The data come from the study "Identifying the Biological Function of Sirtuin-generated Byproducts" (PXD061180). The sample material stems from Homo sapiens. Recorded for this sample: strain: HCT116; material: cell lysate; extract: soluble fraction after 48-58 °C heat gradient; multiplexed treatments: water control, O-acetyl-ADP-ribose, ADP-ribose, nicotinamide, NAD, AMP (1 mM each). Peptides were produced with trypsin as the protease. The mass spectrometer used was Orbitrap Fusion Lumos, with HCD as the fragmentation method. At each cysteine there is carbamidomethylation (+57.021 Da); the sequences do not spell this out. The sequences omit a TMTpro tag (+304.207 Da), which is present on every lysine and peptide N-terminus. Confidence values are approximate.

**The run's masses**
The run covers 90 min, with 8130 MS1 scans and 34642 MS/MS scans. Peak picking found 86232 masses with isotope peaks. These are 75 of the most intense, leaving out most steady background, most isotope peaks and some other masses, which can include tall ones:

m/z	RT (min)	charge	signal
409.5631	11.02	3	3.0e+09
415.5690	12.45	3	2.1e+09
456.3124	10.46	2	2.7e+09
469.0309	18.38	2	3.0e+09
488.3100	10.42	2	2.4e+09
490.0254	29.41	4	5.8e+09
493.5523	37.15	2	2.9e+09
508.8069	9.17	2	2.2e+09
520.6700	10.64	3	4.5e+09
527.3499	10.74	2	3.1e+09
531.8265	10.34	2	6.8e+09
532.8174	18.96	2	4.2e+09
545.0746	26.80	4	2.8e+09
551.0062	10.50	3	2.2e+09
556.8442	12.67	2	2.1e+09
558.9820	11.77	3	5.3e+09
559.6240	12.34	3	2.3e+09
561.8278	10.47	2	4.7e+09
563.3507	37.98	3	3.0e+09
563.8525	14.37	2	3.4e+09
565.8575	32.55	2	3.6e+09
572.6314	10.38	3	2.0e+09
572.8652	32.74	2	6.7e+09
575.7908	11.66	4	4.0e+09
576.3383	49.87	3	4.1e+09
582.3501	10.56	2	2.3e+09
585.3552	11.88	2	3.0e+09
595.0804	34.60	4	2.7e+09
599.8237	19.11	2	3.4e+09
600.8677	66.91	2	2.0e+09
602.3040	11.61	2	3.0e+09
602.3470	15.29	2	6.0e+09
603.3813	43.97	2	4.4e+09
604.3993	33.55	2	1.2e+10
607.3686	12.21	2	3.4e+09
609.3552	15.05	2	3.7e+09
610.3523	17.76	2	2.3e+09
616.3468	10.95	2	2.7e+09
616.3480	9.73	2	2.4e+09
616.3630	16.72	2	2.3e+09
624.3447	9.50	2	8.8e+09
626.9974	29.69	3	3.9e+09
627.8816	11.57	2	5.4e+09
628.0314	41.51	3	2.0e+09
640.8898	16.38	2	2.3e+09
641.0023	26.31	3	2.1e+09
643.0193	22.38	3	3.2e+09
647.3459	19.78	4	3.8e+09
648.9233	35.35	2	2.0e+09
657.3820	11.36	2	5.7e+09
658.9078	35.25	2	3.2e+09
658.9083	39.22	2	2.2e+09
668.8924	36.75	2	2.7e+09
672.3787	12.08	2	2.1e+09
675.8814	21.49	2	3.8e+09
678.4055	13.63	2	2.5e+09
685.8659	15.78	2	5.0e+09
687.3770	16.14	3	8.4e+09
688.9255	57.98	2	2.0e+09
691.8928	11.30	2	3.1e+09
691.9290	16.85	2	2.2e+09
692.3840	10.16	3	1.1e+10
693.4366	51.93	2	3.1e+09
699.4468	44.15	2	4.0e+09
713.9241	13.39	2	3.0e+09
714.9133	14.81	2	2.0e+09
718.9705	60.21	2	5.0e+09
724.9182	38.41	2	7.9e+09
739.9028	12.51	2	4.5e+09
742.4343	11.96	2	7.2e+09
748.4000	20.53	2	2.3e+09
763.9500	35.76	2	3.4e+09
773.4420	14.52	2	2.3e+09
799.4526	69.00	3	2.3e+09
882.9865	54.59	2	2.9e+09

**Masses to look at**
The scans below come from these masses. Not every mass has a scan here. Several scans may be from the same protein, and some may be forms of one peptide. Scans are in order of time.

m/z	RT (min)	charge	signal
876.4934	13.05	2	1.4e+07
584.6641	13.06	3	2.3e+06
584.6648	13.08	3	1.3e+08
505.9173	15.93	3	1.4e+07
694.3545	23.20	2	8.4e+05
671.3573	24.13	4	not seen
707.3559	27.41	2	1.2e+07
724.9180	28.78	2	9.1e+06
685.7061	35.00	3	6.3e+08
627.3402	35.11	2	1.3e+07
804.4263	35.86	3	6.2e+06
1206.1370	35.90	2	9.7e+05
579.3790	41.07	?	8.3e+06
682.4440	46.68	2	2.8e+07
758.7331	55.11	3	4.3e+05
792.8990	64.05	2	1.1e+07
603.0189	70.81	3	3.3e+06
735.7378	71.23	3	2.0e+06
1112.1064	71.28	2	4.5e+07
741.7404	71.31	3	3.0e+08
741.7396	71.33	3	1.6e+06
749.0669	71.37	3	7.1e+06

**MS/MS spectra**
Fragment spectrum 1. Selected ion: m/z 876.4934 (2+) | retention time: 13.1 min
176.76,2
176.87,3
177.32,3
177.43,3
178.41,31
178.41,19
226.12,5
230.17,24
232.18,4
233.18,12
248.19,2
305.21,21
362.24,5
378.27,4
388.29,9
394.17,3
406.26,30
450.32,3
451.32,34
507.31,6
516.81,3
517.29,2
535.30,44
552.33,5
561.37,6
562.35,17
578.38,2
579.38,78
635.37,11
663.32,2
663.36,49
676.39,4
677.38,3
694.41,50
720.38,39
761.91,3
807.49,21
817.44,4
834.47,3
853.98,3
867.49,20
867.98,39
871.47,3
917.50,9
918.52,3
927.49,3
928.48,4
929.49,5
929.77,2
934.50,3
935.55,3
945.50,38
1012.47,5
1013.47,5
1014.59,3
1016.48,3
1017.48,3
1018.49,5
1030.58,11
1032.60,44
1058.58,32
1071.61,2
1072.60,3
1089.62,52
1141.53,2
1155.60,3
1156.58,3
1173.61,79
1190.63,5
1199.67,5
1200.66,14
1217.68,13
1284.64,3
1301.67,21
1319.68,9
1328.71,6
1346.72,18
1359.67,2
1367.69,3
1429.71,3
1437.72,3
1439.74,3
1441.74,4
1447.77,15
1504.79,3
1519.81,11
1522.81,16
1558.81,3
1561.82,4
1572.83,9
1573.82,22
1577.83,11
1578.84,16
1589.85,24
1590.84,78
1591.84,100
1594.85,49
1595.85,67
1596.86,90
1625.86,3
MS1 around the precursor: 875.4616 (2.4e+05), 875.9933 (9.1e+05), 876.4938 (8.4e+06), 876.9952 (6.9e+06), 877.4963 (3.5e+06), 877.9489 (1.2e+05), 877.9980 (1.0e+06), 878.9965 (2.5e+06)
Fragment assignments: y1 +K at 451.32, y2 +Q at 579.38, y3 +D at 694.41, y4 +I at 807.49, y5 +Q at 935.55, y6 +P at 1032.60, y6 2+ at 516.81, y7 +G at 1089.62, y8 +Q at 1217.68, y9 +E at 1346.72, b1 +T at 406.26, b2 +E at 535.30, b3 +Q at 663.36, b4 +G at 720.38, b5 +P at 817.44, b6 +Q at 945.50, b7 +I at 1058.58, b8 +D at 1173.61, b9 +Q at 1301.67, y2-H2O at 561.37, y2-NH3 at 562.35, y3-H2O at 676.39, y3-NH3 at 677.38, y5-NH3 at 918.52, y6-H2O at 1014.59, y7-H2O at 1071.61, y7-NH3 at 1072.60, y8-H2O at 1199.67, y8-NH3 at 1200.66, y9-H2O at 1328.71, b2-H2O at 517.29, b6-H2O at 927.49, b8-H2O at 1155.60, b8-NH3 at 1156.58, b9-NH3 at 1284.64, a1 at 378.27, a2 at 507.31, a3 at 635.37, a6 at 917.50, a7 at 1030.58, precursor-H2O 2+ at 867.49, precursor-NH3 2+ at 867.98, PQ internal at 226.12, intact tag at 305.21
Peptide: TEQGPQIDQK (99%)

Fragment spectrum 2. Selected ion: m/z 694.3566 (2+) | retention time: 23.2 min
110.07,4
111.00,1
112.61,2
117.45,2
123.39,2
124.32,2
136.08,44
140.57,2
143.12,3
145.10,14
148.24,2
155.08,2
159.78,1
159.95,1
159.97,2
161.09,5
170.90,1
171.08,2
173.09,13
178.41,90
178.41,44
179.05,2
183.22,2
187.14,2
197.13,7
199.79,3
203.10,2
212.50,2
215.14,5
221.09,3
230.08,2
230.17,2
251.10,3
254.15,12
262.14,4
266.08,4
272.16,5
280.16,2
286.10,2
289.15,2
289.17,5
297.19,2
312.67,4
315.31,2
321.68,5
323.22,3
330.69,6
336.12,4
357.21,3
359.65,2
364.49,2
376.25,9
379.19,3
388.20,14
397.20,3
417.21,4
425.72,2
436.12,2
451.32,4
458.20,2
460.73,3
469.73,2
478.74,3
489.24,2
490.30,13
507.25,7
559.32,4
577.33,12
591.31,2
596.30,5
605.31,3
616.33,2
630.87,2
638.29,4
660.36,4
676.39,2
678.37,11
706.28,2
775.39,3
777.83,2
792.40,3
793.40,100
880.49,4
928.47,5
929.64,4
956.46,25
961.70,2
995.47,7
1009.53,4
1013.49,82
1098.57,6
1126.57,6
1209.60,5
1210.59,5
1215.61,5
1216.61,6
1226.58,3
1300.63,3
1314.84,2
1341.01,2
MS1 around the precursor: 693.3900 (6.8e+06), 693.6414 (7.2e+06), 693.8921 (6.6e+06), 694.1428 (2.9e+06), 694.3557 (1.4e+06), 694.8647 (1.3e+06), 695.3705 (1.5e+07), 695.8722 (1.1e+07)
Fragment assignments: y2 +AA at 161.09, y3 +T at 262.14, b1 +A at 376.25, b2 +N at 490.30, b3 +S at 577.33, b4 +T at 678.37, b5 +D at 793.40, b6 +Y at 956.46, b7 +G at 1013.49, b8 +L at 1126.57, y4-H2O at 357.21, b3-H2O at 559.32, b4-H2O at 660.36, b5-H2O at 775.39, b7-H2O at 995.47, b9-H2O at 1209.60, b9-NH3 at 1210.59, a6 at 928.47, a8 at 1098.57, TA-CO internal at 145.10, TA-H2O internal at 155.08, TA internal at 173.09, LT-CO internal at 187.14, LT-H2O internal at 197.13, LT internal at 215.14, YG internal at 221.09, GLT-H2O internal at 254.15, GLT internal at 272.16, DYG internal at 336.12, immonium Y at 136.08
Peptide: ANSTDYGLTAA (99%)

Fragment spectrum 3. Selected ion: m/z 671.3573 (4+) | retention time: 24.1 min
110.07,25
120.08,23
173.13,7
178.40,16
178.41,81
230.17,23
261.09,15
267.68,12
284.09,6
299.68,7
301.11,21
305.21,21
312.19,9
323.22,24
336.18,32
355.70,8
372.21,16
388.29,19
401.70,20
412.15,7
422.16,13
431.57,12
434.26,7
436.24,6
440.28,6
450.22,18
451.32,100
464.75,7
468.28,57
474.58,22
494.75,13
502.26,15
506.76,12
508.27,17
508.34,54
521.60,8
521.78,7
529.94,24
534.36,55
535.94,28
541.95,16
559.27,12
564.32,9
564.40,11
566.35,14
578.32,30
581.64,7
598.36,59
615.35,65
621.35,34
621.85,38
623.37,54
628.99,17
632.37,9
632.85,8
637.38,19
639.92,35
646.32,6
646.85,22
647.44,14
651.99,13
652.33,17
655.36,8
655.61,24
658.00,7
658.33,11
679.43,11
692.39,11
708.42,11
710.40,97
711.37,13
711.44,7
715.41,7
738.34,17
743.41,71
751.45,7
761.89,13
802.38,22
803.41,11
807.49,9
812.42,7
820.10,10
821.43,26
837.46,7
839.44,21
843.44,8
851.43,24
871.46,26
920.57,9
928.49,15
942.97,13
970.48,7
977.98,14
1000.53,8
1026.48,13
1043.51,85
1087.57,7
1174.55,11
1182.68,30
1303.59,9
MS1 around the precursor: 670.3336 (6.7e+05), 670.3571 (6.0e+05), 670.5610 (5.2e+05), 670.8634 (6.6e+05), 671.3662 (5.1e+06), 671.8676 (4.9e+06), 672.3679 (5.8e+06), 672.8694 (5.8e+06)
Fragment assignments: no assignments
Peptide: not identified

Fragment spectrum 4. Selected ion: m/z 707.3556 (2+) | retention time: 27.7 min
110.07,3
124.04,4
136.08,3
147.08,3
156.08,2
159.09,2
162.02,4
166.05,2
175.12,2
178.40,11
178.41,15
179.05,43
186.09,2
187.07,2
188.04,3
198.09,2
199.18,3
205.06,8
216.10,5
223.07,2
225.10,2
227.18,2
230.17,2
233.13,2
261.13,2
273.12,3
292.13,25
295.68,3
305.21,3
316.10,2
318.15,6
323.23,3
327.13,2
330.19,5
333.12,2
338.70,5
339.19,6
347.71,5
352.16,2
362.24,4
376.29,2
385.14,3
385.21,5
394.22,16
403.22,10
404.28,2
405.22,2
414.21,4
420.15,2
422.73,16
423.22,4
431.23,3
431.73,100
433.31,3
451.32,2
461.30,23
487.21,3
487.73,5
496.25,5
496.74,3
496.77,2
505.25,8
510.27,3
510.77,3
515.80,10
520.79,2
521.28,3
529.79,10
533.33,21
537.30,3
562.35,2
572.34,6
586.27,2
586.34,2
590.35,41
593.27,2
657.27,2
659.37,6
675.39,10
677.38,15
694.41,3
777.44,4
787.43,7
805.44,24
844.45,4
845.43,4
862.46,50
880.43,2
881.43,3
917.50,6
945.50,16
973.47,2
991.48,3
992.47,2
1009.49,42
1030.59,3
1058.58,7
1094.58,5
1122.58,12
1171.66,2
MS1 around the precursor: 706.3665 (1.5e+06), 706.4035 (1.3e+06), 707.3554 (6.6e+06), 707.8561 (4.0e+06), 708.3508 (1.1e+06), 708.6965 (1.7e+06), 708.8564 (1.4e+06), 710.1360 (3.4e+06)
Fragment assignments: y1 +C at 179.05, y2 +L at 292.13, y3 +L at 405.22, b1 +G at 362.24, b2 +V at 461.30, b3 +E at 590.35, b4 +S at 677.38, b5 +Q at 805.44, b6 +G at 862.46, b7 +M(ox) at 1009.49, b8 +L at 1122.58, b3-H2O at 572.34, b4-H2O at 659.37, b5-H2O at 787.43, b6-H2O at 844.45, b6-NH3 at 845.43, b7-CH4SO at 945.50, b7-H2O at 991.48, b7-NH3 at 992.47, b8-CH4SO at 1058.58, b9-CH4SO at 1171.66, a2 at 433.31, a3 at 562.35, a5 at 777.44, a8 at 1094.58, QG internal at 186.09, SQ-H2O internal at 198.09, LL-CO internal at 199.18, GM(ox) internal at 205.06, SQ internal at 216.10, LL internal at 227.18, M(ox)L-CO internal at 233.13, M(ox)L internal at 261.13, SQG internal at 273.12, GM(ox)L internal at 318.15, QGM(ox) internal at 333.12, SQGM(ox) internal at 420.15, GM(ox)LL internal at 431.23, intact tag at 305.21
Peptide: GVESQGM(ox)LLC (99%)

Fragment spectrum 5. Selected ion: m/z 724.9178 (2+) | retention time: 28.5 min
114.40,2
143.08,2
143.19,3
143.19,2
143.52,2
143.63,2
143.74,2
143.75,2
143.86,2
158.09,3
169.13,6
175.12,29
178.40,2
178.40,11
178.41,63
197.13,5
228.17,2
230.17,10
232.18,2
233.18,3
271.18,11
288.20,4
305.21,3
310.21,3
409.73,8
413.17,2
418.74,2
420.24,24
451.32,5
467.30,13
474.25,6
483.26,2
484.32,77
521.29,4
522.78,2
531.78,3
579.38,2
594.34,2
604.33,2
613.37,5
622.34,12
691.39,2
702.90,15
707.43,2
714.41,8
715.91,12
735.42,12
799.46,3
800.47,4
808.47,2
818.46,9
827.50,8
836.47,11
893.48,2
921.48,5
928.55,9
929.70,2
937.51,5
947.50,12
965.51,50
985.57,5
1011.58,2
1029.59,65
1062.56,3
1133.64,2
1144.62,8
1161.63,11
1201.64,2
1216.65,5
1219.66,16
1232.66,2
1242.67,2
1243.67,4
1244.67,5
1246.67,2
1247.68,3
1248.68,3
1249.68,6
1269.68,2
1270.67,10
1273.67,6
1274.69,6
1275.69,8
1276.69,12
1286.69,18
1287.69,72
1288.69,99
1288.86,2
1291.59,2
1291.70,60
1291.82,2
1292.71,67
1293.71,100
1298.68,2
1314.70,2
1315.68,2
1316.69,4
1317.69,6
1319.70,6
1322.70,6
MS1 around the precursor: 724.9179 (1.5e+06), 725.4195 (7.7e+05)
Fragment assignments: y1 +R at 175.12, y2 +I at 288.20, y4 +PV at 484.32, y5 +E at 613.37, y6 +T at 714.41, y7 +L at 827.50, y8 +T at 928.55, y9 +T at 1029.59, b1 +D at 420.24, b2 +T at 521.29, b3 +T at 622.34, b4 +L at 735.42, b5 +T at 836.47, b6 +E at 965.51, b7 +P at 1062.56, b8 +V at 1161.63, y1-NH3 at 158.09, y2-NH3 at 271.18, y4-NH3 at 467.30, y9-H2O at 1011.58, b3-H2O at 604.33, b5-H2O at 818.46, b6-H2O at 947.50, a3 at 594.34, a4 at 707.43, a5 at 808.47, a6 at 937.51, a8 at 1133.64, precursor-H2O 2+ at 715.91, PVI internal at 310.21, intact tag at 305.21
Peptide: DTTLTEPVIR (99%)

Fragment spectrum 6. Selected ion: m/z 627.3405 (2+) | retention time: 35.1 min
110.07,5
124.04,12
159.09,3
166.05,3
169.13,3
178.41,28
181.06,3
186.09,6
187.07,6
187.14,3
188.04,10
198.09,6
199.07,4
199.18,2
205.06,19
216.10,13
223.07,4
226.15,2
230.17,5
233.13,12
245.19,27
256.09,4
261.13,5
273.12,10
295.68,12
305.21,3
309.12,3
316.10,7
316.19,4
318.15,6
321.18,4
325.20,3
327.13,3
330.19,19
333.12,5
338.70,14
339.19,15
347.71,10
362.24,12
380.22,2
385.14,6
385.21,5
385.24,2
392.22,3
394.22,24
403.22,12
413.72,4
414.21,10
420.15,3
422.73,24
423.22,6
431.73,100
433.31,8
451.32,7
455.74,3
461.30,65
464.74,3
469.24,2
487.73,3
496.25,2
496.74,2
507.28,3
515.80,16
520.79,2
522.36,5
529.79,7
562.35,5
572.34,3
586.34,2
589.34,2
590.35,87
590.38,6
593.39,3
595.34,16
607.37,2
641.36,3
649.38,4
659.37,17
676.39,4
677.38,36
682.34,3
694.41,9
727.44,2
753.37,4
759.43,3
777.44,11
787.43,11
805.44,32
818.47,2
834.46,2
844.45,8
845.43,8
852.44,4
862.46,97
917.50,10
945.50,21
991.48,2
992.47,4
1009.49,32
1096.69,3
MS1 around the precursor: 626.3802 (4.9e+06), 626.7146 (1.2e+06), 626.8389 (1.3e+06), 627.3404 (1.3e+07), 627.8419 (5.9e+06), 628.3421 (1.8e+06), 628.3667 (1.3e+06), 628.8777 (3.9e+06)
Against scan 4, the neutral mass is about 160.03 Da lighter. Shared peaks include that scan's b1, b2, b3, b4, b5, b6 and b7. Moved by the same mass: that scan's y3 to 245.19 (y2 here).
Fragment assignments: y2 +LL at 245.19, y3 +M(ox) at 392.22, b1 +G at 362.24, b2 +V at 461.30, b3 +E at 590.35, b4 +S at 677.38, b5 +Q at 805.44, b6 +G at 862.46, b7 +M(ox) at 1009.49, y4-CH4SO at 385.24, b3-H2O at 572.34, b4-H2O at 659.37, b5-H2O at 787.43, b6-H2O at 844.45, b6-NH3 at 845.43, b7-CH4SO at 945.50, b7-H2O at 991.48, b7-NH3 at 992.47, a2 at 433.31, a3 at 562.35, a4 at 649.38, a5 at 777.44, a6 at 834.46, precursor-CH4SO 2+ at 595.34, QG internal at 186.09, SQ-H2O internal at 198.09, GM(ox) internal at 205.06, SQ internal at 216.10, M(ox)L-CO internal at 233.13, M(ox)L internal at 261.13, SQG internal at 273.12, GM(ox)L internal at 318.15, QGM(ox) internal at 333.12, SQGM(ox) internal at 420.15, intact tag at 305.21
Peptide: GVESQGM(ox)LL (99%)

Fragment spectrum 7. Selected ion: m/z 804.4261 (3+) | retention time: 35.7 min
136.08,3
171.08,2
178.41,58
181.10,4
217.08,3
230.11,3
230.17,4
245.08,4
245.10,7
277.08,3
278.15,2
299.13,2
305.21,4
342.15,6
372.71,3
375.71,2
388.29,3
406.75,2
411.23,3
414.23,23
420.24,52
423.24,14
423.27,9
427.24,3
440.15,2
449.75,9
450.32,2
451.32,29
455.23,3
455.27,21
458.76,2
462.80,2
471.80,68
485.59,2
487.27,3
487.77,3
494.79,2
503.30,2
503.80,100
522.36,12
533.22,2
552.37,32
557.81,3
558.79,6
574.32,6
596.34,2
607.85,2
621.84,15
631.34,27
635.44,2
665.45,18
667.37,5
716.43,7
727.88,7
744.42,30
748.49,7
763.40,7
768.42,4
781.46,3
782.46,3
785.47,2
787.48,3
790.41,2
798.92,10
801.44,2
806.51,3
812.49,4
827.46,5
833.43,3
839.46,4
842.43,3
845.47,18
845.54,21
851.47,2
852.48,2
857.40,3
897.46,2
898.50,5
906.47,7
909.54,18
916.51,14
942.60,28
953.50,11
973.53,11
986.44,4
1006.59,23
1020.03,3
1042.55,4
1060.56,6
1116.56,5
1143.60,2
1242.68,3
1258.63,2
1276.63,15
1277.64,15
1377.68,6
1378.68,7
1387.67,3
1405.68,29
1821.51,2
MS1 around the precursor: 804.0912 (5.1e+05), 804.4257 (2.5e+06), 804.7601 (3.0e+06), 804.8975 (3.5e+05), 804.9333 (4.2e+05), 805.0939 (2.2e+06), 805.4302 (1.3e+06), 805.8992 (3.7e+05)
Fragment assignments: y1 +K at 451.32, y2 +T at 552.37, y3 +L at 665.45, y4 +M(ox) at 812.49, y4 2+ at 406.75, y5 +P at 909.54, y5 2+ at 455.27, y6 +P at 1006.59, y6 2+ at 503.80, b1 +D at 420.24, b3 +PG at 574.32, b4 +G at 631.34, b5 +I at 744.42, b6 +T at 845.47, b7 +A at 916.51, b8 +G at 973.53, b9 +S at 1060.56, b11 +TD at 1276.63, b12 +E at 1405.68, y4-CH4SO at 748.49, y5-CH4SO at 845.54, y5-CH4SO 2+ at 423.27, y6-CH4SO at 942.60, y6-CH4SO 2+ at 471.80, y6-H2O 2+ at 494.79, b6-H2O at 827.46, b7-H2O at 898.50, b9-H2O at 1042.55, b10-H2O at 1143.60, b11-H2O at 1258.63, b12-H2O at 1387.67, a5 at 716.43, a12 at 1377.68, TD internal at 217.08, TAG internal at 230.11, DE internal at 245.08, PM(ox) internal at 245.10, PPM(ox) internal at 342.15, PPM(ox)L internal at 455.23, intact tag at 305.21, b11 iso1 at 1277.64, a12 iso1 at 1378.68
Peptide: DPGGITAGSTDEPPM(ox)LTK (99%)

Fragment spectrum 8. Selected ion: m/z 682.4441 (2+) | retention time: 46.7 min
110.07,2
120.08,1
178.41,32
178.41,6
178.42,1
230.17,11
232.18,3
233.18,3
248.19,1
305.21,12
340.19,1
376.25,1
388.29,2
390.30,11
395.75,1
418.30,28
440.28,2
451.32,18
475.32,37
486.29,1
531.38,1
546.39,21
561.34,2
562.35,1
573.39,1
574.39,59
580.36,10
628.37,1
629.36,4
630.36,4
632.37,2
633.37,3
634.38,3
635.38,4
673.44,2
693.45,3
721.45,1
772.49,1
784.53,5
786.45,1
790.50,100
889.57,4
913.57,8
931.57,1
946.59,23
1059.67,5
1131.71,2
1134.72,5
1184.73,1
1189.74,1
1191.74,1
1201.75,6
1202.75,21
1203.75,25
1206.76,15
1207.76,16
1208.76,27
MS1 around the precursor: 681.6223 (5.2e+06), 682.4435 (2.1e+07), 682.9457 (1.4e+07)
Fragment assignments: y1 +K at 451.32, y2 +E at 580.36, y3 +L at 693.45, y4 +P at 790.50, y4 2+ at 395.75, y5 +V at 889.57, y6 +G at 946.59, b1 +I at 418.30, b2 +G at 475.32, b3 +V at 574.39, b5 +PL at 784.53, b6 +E at 913.57, y2-H2O at 562.35, y4-H2O at 772.49, a1 at 390.30, a3 at 546.39, precursor-H2O 2+ at 673.44, PLE internal at 340.19, intact tag at 305.21
Peptide: IGVPLEK (99%)

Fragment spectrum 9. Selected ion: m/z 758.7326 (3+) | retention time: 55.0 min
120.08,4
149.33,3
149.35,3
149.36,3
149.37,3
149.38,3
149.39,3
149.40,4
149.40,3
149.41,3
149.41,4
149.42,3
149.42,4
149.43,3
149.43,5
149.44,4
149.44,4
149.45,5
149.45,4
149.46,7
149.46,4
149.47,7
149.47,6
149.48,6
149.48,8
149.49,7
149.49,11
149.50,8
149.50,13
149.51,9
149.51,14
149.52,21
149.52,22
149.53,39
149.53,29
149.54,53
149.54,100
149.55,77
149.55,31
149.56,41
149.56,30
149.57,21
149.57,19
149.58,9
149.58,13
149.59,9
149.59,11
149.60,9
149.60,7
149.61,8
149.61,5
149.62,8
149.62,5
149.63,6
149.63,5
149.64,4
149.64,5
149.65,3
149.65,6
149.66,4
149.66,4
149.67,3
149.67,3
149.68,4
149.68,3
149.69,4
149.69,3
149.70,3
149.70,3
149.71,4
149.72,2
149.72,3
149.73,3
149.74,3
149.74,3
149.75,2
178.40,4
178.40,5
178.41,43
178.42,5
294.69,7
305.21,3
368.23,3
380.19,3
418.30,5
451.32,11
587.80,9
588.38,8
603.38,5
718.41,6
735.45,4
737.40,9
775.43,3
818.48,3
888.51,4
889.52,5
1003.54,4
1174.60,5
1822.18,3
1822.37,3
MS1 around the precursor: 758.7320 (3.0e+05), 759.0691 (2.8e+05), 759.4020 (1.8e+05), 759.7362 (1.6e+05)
Fragment assignments: y1 +K at 451.32, y2 +H at 588.38, y2 2+ at 294.69, y3 +F at 735.45, y3 2+ at 368.23, b1 +L at 418.30, b3 +GQ at 603.38, b4 +N(deam) at 718.41, b5 +G at 775.43, b6 +L at 888.51, b7 +D at 1003.54, b9 +NG at 1174.60, y4-CH4SO at 818.48, y5-CH4SO at 889.52, precursor-CH4SO 3+ at 737.40, immonium F at 120.08, intact tag at 305.21
Peptide: LGQN(deam)GLDNGFAM(ox)FHK (90%)

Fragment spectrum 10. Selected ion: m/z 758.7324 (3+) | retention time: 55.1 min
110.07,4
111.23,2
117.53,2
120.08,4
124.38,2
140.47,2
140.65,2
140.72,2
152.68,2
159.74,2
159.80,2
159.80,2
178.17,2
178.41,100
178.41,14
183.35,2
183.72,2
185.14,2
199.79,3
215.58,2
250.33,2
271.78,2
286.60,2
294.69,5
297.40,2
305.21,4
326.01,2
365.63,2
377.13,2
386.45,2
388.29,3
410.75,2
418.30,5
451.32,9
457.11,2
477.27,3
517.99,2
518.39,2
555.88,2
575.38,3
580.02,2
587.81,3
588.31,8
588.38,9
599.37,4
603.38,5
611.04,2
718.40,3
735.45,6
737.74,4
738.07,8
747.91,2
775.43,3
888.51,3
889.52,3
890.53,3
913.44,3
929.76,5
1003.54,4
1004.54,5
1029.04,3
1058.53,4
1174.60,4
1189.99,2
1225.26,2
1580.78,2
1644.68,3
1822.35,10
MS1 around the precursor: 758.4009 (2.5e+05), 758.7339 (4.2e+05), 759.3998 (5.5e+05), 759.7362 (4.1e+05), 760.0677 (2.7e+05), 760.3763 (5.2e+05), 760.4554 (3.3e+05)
Same precursor as scan 9 and at about the same time. Recurring here: scan 9's b5, b6, b7, b9, y1, y2, y2 2+ and y3.
Fragment assignments: y1 +K at 451.32, y2 +H at 588.38, y2 2+ at 294.69, y3 +F at 735.45, y5 2+ +AM(ox) at 477.27, b1 +L at 418.30, b3 +GQ at 603.38, b4 +N(deam) at 718.40, b5 +G at 775.43, b6 +L at 888.51, b7 +D at 1003.54, b9 +NG at 1174.60, y5-CH4SO at 889.52, a3 at 575.38, immonium H at 110.07, immonium F at 120.08, intact tag at 305.21, y5-CH4SO iso1 at 890.53
Peptide: LGQN(deam)GLDNGFAM(ox)FHK (99%)

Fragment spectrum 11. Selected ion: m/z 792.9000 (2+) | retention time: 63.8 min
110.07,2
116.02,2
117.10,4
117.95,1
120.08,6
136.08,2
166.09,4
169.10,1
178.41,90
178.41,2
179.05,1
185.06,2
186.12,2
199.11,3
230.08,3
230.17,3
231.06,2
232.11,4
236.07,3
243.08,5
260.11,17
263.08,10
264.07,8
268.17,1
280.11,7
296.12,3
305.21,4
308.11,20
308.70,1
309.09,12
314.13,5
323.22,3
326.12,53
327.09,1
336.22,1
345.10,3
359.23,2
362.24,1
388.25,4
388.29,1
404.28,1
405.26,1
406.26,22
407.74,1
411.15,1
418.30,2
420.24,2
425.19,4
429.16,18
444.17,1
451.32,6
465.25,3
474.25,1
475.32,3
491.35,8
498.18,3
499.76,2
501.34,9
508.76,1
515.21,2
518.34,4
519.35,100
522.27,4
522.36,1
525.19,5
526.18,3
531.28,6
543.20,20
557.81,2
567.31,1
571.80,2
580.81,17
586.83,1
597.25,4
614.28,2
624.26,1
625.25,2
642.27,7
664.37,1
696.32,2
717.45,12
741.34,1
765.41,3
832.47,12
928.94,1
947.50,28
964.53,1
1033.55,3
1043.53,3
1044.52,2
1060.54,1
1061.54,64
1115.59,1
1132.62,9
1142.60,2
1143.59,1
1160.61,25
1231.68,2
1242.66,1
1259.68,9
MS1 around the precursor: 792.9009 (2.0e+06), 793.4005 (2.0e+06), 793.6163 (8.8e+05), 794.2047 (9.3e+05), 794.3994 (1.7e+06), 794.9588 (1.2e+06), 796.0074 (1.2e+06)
Fragment assignments: y1 +F at 166.09, y2 +C at 326.12, y3 +V at 425.19, b1 +T at 406.26, b2 +I at 519.35, b4 +PT at 717.45, b5 +D at 832.47, b6 +D at 947.50, b7 +N at 1061.54, b8 +V at 1160.61, b9 +V at 1259.68, y2-H2O at 308.11, b2-H2O at 501.34, b7-H2O at 1043.53, b7-NH3 at 1044.52, b8-H2O at 1142.60, b8-NH3 at 1143.59, b9-NH3 at 1242.66, a2 at 491.35, a7 at 1033.55, a8 at 1132.62, a9 at 1231.68, PT internal at 199.11, DN internal at 230.08, DD internal at 231.06, VC-CO internal at 232.11, VC internal at 260.11, PTD-H2O internal at 296.12, PTD internal at 314.13, DDN internal at 345.10, PTDD internal at 429.16, DDNV internal at 444.17, PTDDN internal at 543.20, PTDDNV internal at 642.27, immonium F at 120.08, intact tag at 305.21
Peptide: TIPTDDNVVCF (99%)

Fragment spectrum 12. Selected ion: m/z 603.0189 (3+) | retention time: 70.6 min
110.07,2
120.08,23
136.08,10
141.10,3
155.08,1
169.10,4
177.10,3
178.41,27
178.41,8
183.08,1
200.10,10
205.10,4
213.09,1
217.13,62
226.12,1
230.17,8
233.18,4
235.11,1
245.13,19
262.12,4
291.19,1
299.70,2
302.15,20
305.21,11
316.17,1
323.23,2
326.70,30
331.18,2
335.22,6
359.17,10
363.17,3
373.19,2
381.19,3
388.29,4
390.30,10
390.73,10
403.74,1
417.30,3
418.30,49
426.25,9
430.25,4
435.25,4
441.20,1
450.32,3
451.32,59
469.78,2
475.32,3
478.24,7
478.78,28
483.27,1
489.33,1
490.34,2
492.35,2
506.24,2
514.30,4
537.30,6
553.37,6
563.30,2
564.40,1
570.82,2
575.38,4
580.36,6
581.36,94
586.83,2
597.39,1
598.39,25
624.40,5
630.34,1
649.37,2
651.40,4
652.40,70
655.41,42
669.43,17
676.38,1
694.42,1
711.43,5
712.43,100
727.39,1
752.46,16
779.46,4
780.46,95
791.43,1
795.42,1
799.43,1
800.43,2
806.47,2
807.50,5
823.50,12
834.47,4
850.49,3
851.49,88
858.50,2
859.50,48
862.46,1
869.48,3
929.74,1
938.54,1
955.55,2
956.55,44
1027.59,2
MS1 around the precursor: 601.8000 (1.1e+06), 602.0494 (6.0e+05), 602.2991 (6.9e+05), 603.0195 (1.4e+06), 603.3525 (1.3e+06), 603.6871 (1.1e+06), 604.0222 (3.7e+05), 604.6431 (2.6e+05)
Fragment assignments: y1 +K at 451.32, y2 +F at 598.39, y2 2+ at 299.70, y3 +G at 655.41, y4 +G at 712.43, y5 +F at 859.50, y5 2+ at 430.25, y6 +P at 956.55, y6 2+ at 478.78, y7 +A at 1027.59, y7 2+ at 514.30, b1 +L at 418.30, b2 +Y at 581.36, b3 +A at 652.40, b4 +Q at 780.46, b5 +A at 851.49, y2-NH3 2+ at 291.19, y4-H2O at 694.42, b5-NH3 at 834.47, a1 at 390.30, a2 at 553.37, a3 at 624.40, a4 at 752.46, a5 at 823.50, AP-CO internal at 141.10, AP internal at 169.10, FG-CO internal at 177.10, AQ internal at 200.10, FG internal at 205.10, PF-CO internal at 217.13, YA internal at 235.11, PF internal at 245.13, FGG internal at 262.12, PFG internal at 302.15, APF internal at 316.17, PFGG internal at 359.17, YAQ internal at 363.17, APFG internal at 373.19, PFGGF internal at 506.24, immonium F at 120.08, immonium Y at 136.08, intact tag at 305.21
Peptide: LYAQAPFGGFK (99%)

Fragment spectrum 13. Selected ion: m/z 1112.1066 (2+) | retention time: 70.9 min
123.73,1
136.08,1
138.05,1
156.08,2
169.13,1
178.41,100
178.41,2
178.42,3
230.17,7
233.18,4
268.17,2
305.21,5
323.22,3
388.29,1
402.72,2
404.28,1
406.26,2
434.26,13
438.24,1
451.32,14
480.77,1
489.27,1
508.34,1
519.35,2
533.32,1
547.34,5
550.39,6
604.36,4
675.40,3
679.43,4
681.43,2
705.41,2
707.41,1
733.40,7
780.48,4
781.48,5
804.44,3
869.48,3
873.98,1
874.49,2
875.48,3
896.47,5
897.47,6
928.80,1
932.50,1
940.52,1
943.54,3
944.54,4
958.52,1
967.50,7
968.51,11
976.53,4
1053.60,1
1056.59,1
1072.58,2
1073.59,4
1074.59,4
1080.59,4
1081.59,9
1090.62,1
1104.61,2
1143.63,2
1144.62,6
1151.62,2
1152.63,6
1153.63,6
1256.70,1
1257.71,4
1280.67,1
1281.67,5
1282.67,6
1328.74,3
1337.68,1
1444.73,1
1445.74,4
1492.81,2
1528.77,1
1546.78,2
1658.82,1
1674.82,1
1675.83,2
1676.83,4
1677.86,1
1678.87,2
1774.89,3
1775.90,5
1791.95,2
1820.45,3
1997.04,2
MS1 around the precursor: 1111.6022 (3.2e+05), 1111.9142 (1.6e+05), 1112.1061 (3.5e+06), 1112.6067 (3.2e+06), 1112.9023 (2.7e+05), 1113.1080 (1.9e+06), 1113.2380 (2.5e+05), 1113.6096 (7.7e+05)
Fragment assignments: y1 +K at 451.32, y2 +V at 550.39, y3 +E at 679.43, y4 +T at 780.48, y5 +Y at 943.54, y6 +E at 1072.58, y7 +A at 1143.63, y8 +L at 1256.70, b1 +E at 434.26, b2 +L at 547.34, b3 +G at 604.36, b4 +E at 733.40, b5 +Y at 896.47, b6 +A at 967.50, b7 +L at 1080.59, b8 +A at 1151.62, b9 +E at 1280.67, a1 at 406.26, a2 at 519.35, a4 at 705.41, immonium Y at 136.08, intact tag at 305.21, b5 iso1 at 897.47
Peptide: ELGEYALAEYTEVK (99%)

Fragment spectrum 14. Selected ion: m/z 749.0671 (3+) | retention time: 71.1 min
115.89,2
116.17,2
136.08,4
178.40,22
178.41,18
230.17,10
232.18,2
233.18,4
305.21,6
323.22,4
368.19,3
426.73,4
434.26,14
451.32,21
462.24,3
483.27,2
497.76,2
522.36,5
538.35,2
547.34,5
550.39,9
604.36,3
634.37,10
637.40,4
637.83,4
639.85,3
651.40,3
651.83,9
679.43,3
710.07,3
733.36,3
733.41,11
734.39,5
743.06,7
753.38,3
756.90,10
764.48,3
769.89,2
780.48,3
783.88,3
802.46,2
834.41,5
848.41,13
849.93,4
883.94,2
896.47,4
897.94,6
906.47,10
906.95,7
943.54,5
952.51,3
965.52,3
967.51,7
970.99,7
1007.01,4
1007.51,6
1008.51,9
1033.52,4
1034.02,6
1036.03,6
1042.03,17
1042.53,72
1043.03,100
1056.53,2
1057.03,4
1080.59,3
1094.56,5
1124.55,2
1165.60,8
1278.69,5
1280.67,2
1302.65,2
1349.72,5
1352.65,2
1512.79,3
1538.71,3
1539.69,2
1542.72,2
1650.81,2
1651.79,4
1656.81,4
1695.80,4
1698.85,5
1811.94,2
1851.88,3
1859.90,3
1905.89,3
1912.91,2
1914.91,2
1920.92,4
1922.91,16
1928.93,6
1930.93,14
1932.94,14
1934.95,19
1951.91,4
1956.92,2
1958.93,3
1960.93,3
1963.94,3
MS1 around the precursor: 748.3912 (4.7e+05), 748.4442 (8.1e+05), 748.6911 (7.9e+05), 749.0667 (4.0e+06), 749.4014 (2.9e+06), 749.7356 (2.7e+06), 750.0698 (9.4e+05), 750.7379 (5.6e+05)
Relative to scan 13, the neutral mass is about 21.98 Da heavier. Shared peaks include that scan's b5, b6, b7, y1, y2, y3, y4 and y5. Shifted by that mass: that scan's b9 to 1302.65, y6 to 1094.56, y7 to 1165.60, y8 to 1278.69.
Fragment assignments: y1 +K at 451.32, y2 +V at 550.39, y3 +E at 679.43, y4 +T at 780.48, y5 +Y at 943.54, y6 +E(na) at 1094.56, y7 +A at 1165.60, y8 +L at 1278.69, y8 2+ at 639.85, y9 +A at 1349.72, y10 +Y at 1512.79, y10 2+ at 756.90, y12 +GE at 1698.85, y12 2+ at 849.93, y13 +L at 1811.94, y13 2+ at 906.47, b1 +E at 434.26, b2 +L at 547.34, b3 +G at 604.36, b4 +E at 733.41, b5 +Y at 896.47, b6 +A at 967.51, b7 +L at 1080.59, b9 +AE(na) at 1302.65, b12 +YTE at 1695.80, precursor-H2O 3+ at 743.06, immonium Y at 136.08, intact tag at 305.21
Peptide: ELGEYALAEYTEVK with a sodium ion in place of a proton (+21.982 Da); the site is not settled (90%)

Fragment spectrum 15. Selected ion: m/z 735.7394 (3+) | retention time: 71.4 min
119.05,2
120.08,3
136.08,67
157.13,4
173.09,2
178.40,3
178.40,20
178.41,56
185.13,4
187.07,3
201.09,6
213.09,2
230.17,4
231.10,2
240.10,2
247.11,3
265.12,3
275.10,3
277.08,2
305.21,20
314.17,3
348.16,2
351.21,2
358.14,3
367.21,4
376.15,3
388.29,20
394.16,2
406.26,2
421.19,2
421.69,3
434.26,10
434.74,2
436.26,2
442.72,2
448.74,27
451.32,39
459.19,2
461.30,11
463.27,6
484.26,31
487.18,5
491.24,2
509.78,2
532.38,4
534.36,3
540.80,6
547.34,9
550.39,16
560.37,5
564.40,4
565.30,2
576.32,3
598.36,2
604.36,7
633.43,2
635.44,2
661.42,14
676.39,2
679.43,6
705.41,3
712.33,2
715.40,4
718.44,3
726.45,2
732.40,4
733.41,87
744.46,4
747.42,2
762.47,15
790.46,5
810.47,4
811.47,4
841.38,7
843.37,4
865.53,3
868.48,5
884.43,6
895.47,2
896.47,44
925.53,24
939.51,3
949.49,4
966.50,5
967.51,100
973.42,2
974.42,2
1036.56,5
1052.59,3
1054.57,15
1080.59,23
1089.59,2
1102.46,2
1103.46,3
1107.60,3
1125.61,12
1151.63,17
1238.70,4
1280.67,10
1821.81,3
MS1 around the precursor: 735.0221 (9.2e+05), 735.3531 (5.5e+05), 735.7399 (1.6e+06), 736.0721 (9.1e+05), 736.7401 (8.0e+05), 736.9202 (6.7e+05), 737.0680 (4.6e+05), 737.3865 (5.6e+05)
Relative to scan 13, this peptide measures about 18.00 Da lighter. Recurring here: that scan's b5, b6, b7, b8, b9, y1, y2 and y3. Shifted by that mass: scan 13's y4 to 762.47, y5 to 925.53, y6 to 1054.57, y7 to 1125.61, y8 to 1238.70.
Fragment assignments: y1 +K at 451.32, y2 +V at 550.39, y3 +E at 679.43, y4 +T(-h2o) at 762.47, y5 +Y at 925.53, y5 2+ at 463.27, y6 +E at 1054.57, y7 +A at 1125.61, y8 +L at 1238.70, b1 +E at 434.26, b2 +L at 547.34, b3 +G at 604.36, b4 +E at 733.41, b5 +Y at 896.47, b6 +A at 967.51, b7 +L at 1080.59, b8 +A at 1151.63, b9 +E at 1280.67, y2-H2O at 532.38, y3-H2O at 661.42, y4-H2O at 744.46, y6-H2O at 1036.56, y7-H2O at 1107.60, b4-H2O at 715.40, b6-H2O at 949.49, a1 at 406.26, a4 at 705.41, a5 at 868.48, a6 at 939.51, a7 at 1052.59, AL-CO internal at 157.13, AE-CO internal at 173.09, AL internal at 185.13, GE internal at 187.07, AE internal at 201.09, T(-h2o)E internal at 213.09, YT(-h2o) internal at 247.11, LAE internal at 314.17, EYT(-h2o)-H2O internal at 358.14, EYT(-h2o) internal at 376.15, immonium Y at 136.08, intact tag at 305.21
Peptide: ELGEYALAEYT(-h2o)EVK (85%); else ELGEYALAEYTE(-h2o)VK (5%)
The peaks do not settle the modification site.

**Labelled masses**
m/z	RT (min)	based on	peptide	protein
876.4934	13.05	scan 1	TEQGPQIDQK	ALDH1A3
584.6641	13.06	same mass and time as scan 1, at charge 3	TEQGPQIDQK	ALDH1A3
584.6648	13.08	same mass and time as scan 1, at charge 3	TEQGPQIDQK	ALDH1A3
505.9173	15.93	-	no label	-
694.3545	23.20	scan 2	ANSTDYGLTAA	ALDH1A3
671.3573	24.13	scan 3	no label	-
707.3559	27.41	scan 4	GVESQGM(ox)LLC	YARS1
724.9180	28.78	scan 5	DTTLTEPVIR	PPP2R5A
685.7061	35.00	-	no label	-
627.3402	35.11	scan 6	GVESQGM(ox)LL	YARS1
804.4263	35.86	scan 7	DPGGITAGSTDEPPM(ox)LTK	BCL7C
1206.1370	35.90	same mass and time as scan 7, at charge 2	DPGGITAGSTDEPPM(ox)LTK	BCL7C
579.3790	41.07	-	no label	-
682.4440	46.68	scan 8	IGVPLEK	YARS1
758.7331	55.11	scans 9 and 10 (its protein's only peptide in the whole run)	LGQN(deam)GLDNGFAM(ox)FHK	ACOX3 (rests on one peptide)
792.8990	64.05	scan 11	TIPTDDNVVCF	ALDH1A3
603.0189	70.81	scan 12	LYAQAPFGGFK	ALDH1A3
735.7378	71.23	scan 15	ELGEYALAEYT(-h2o)EVK (site uncertain)	ALDH1A3
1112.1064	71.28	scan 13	ELGEYALAEYTEVK	ALDH1A3
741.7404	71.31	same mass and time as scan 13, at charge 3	ELGEYALAEYTEVK	ALDH1A3
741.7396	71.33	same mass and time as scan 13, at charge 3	ELGEYALAEYTEVK	ALDH1A3
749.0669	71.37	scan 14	ELGEYALAEYTEVK and a sodium ion in place of a proton (+21.982 Da), position not fixed by the fragments	ALDH1A3

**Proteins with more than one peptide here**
- Scans 1, 2, 11, 12, 13, 14 and 15: 5 peptides of Retinaldehyde dehydrogenase 3 (ALDH1A3, P47895). These scans cover residues 155-165, 351-360, 432-442, 471-481 and 488-501 of its 512 residues.
- Scans 4, 6 and 8: 3 peptides of Tyrosine--tRNA ligase, cytoplasmic (YARS1, P54577). These scans cover residues 108-114 and 433-442 of its 528 residues.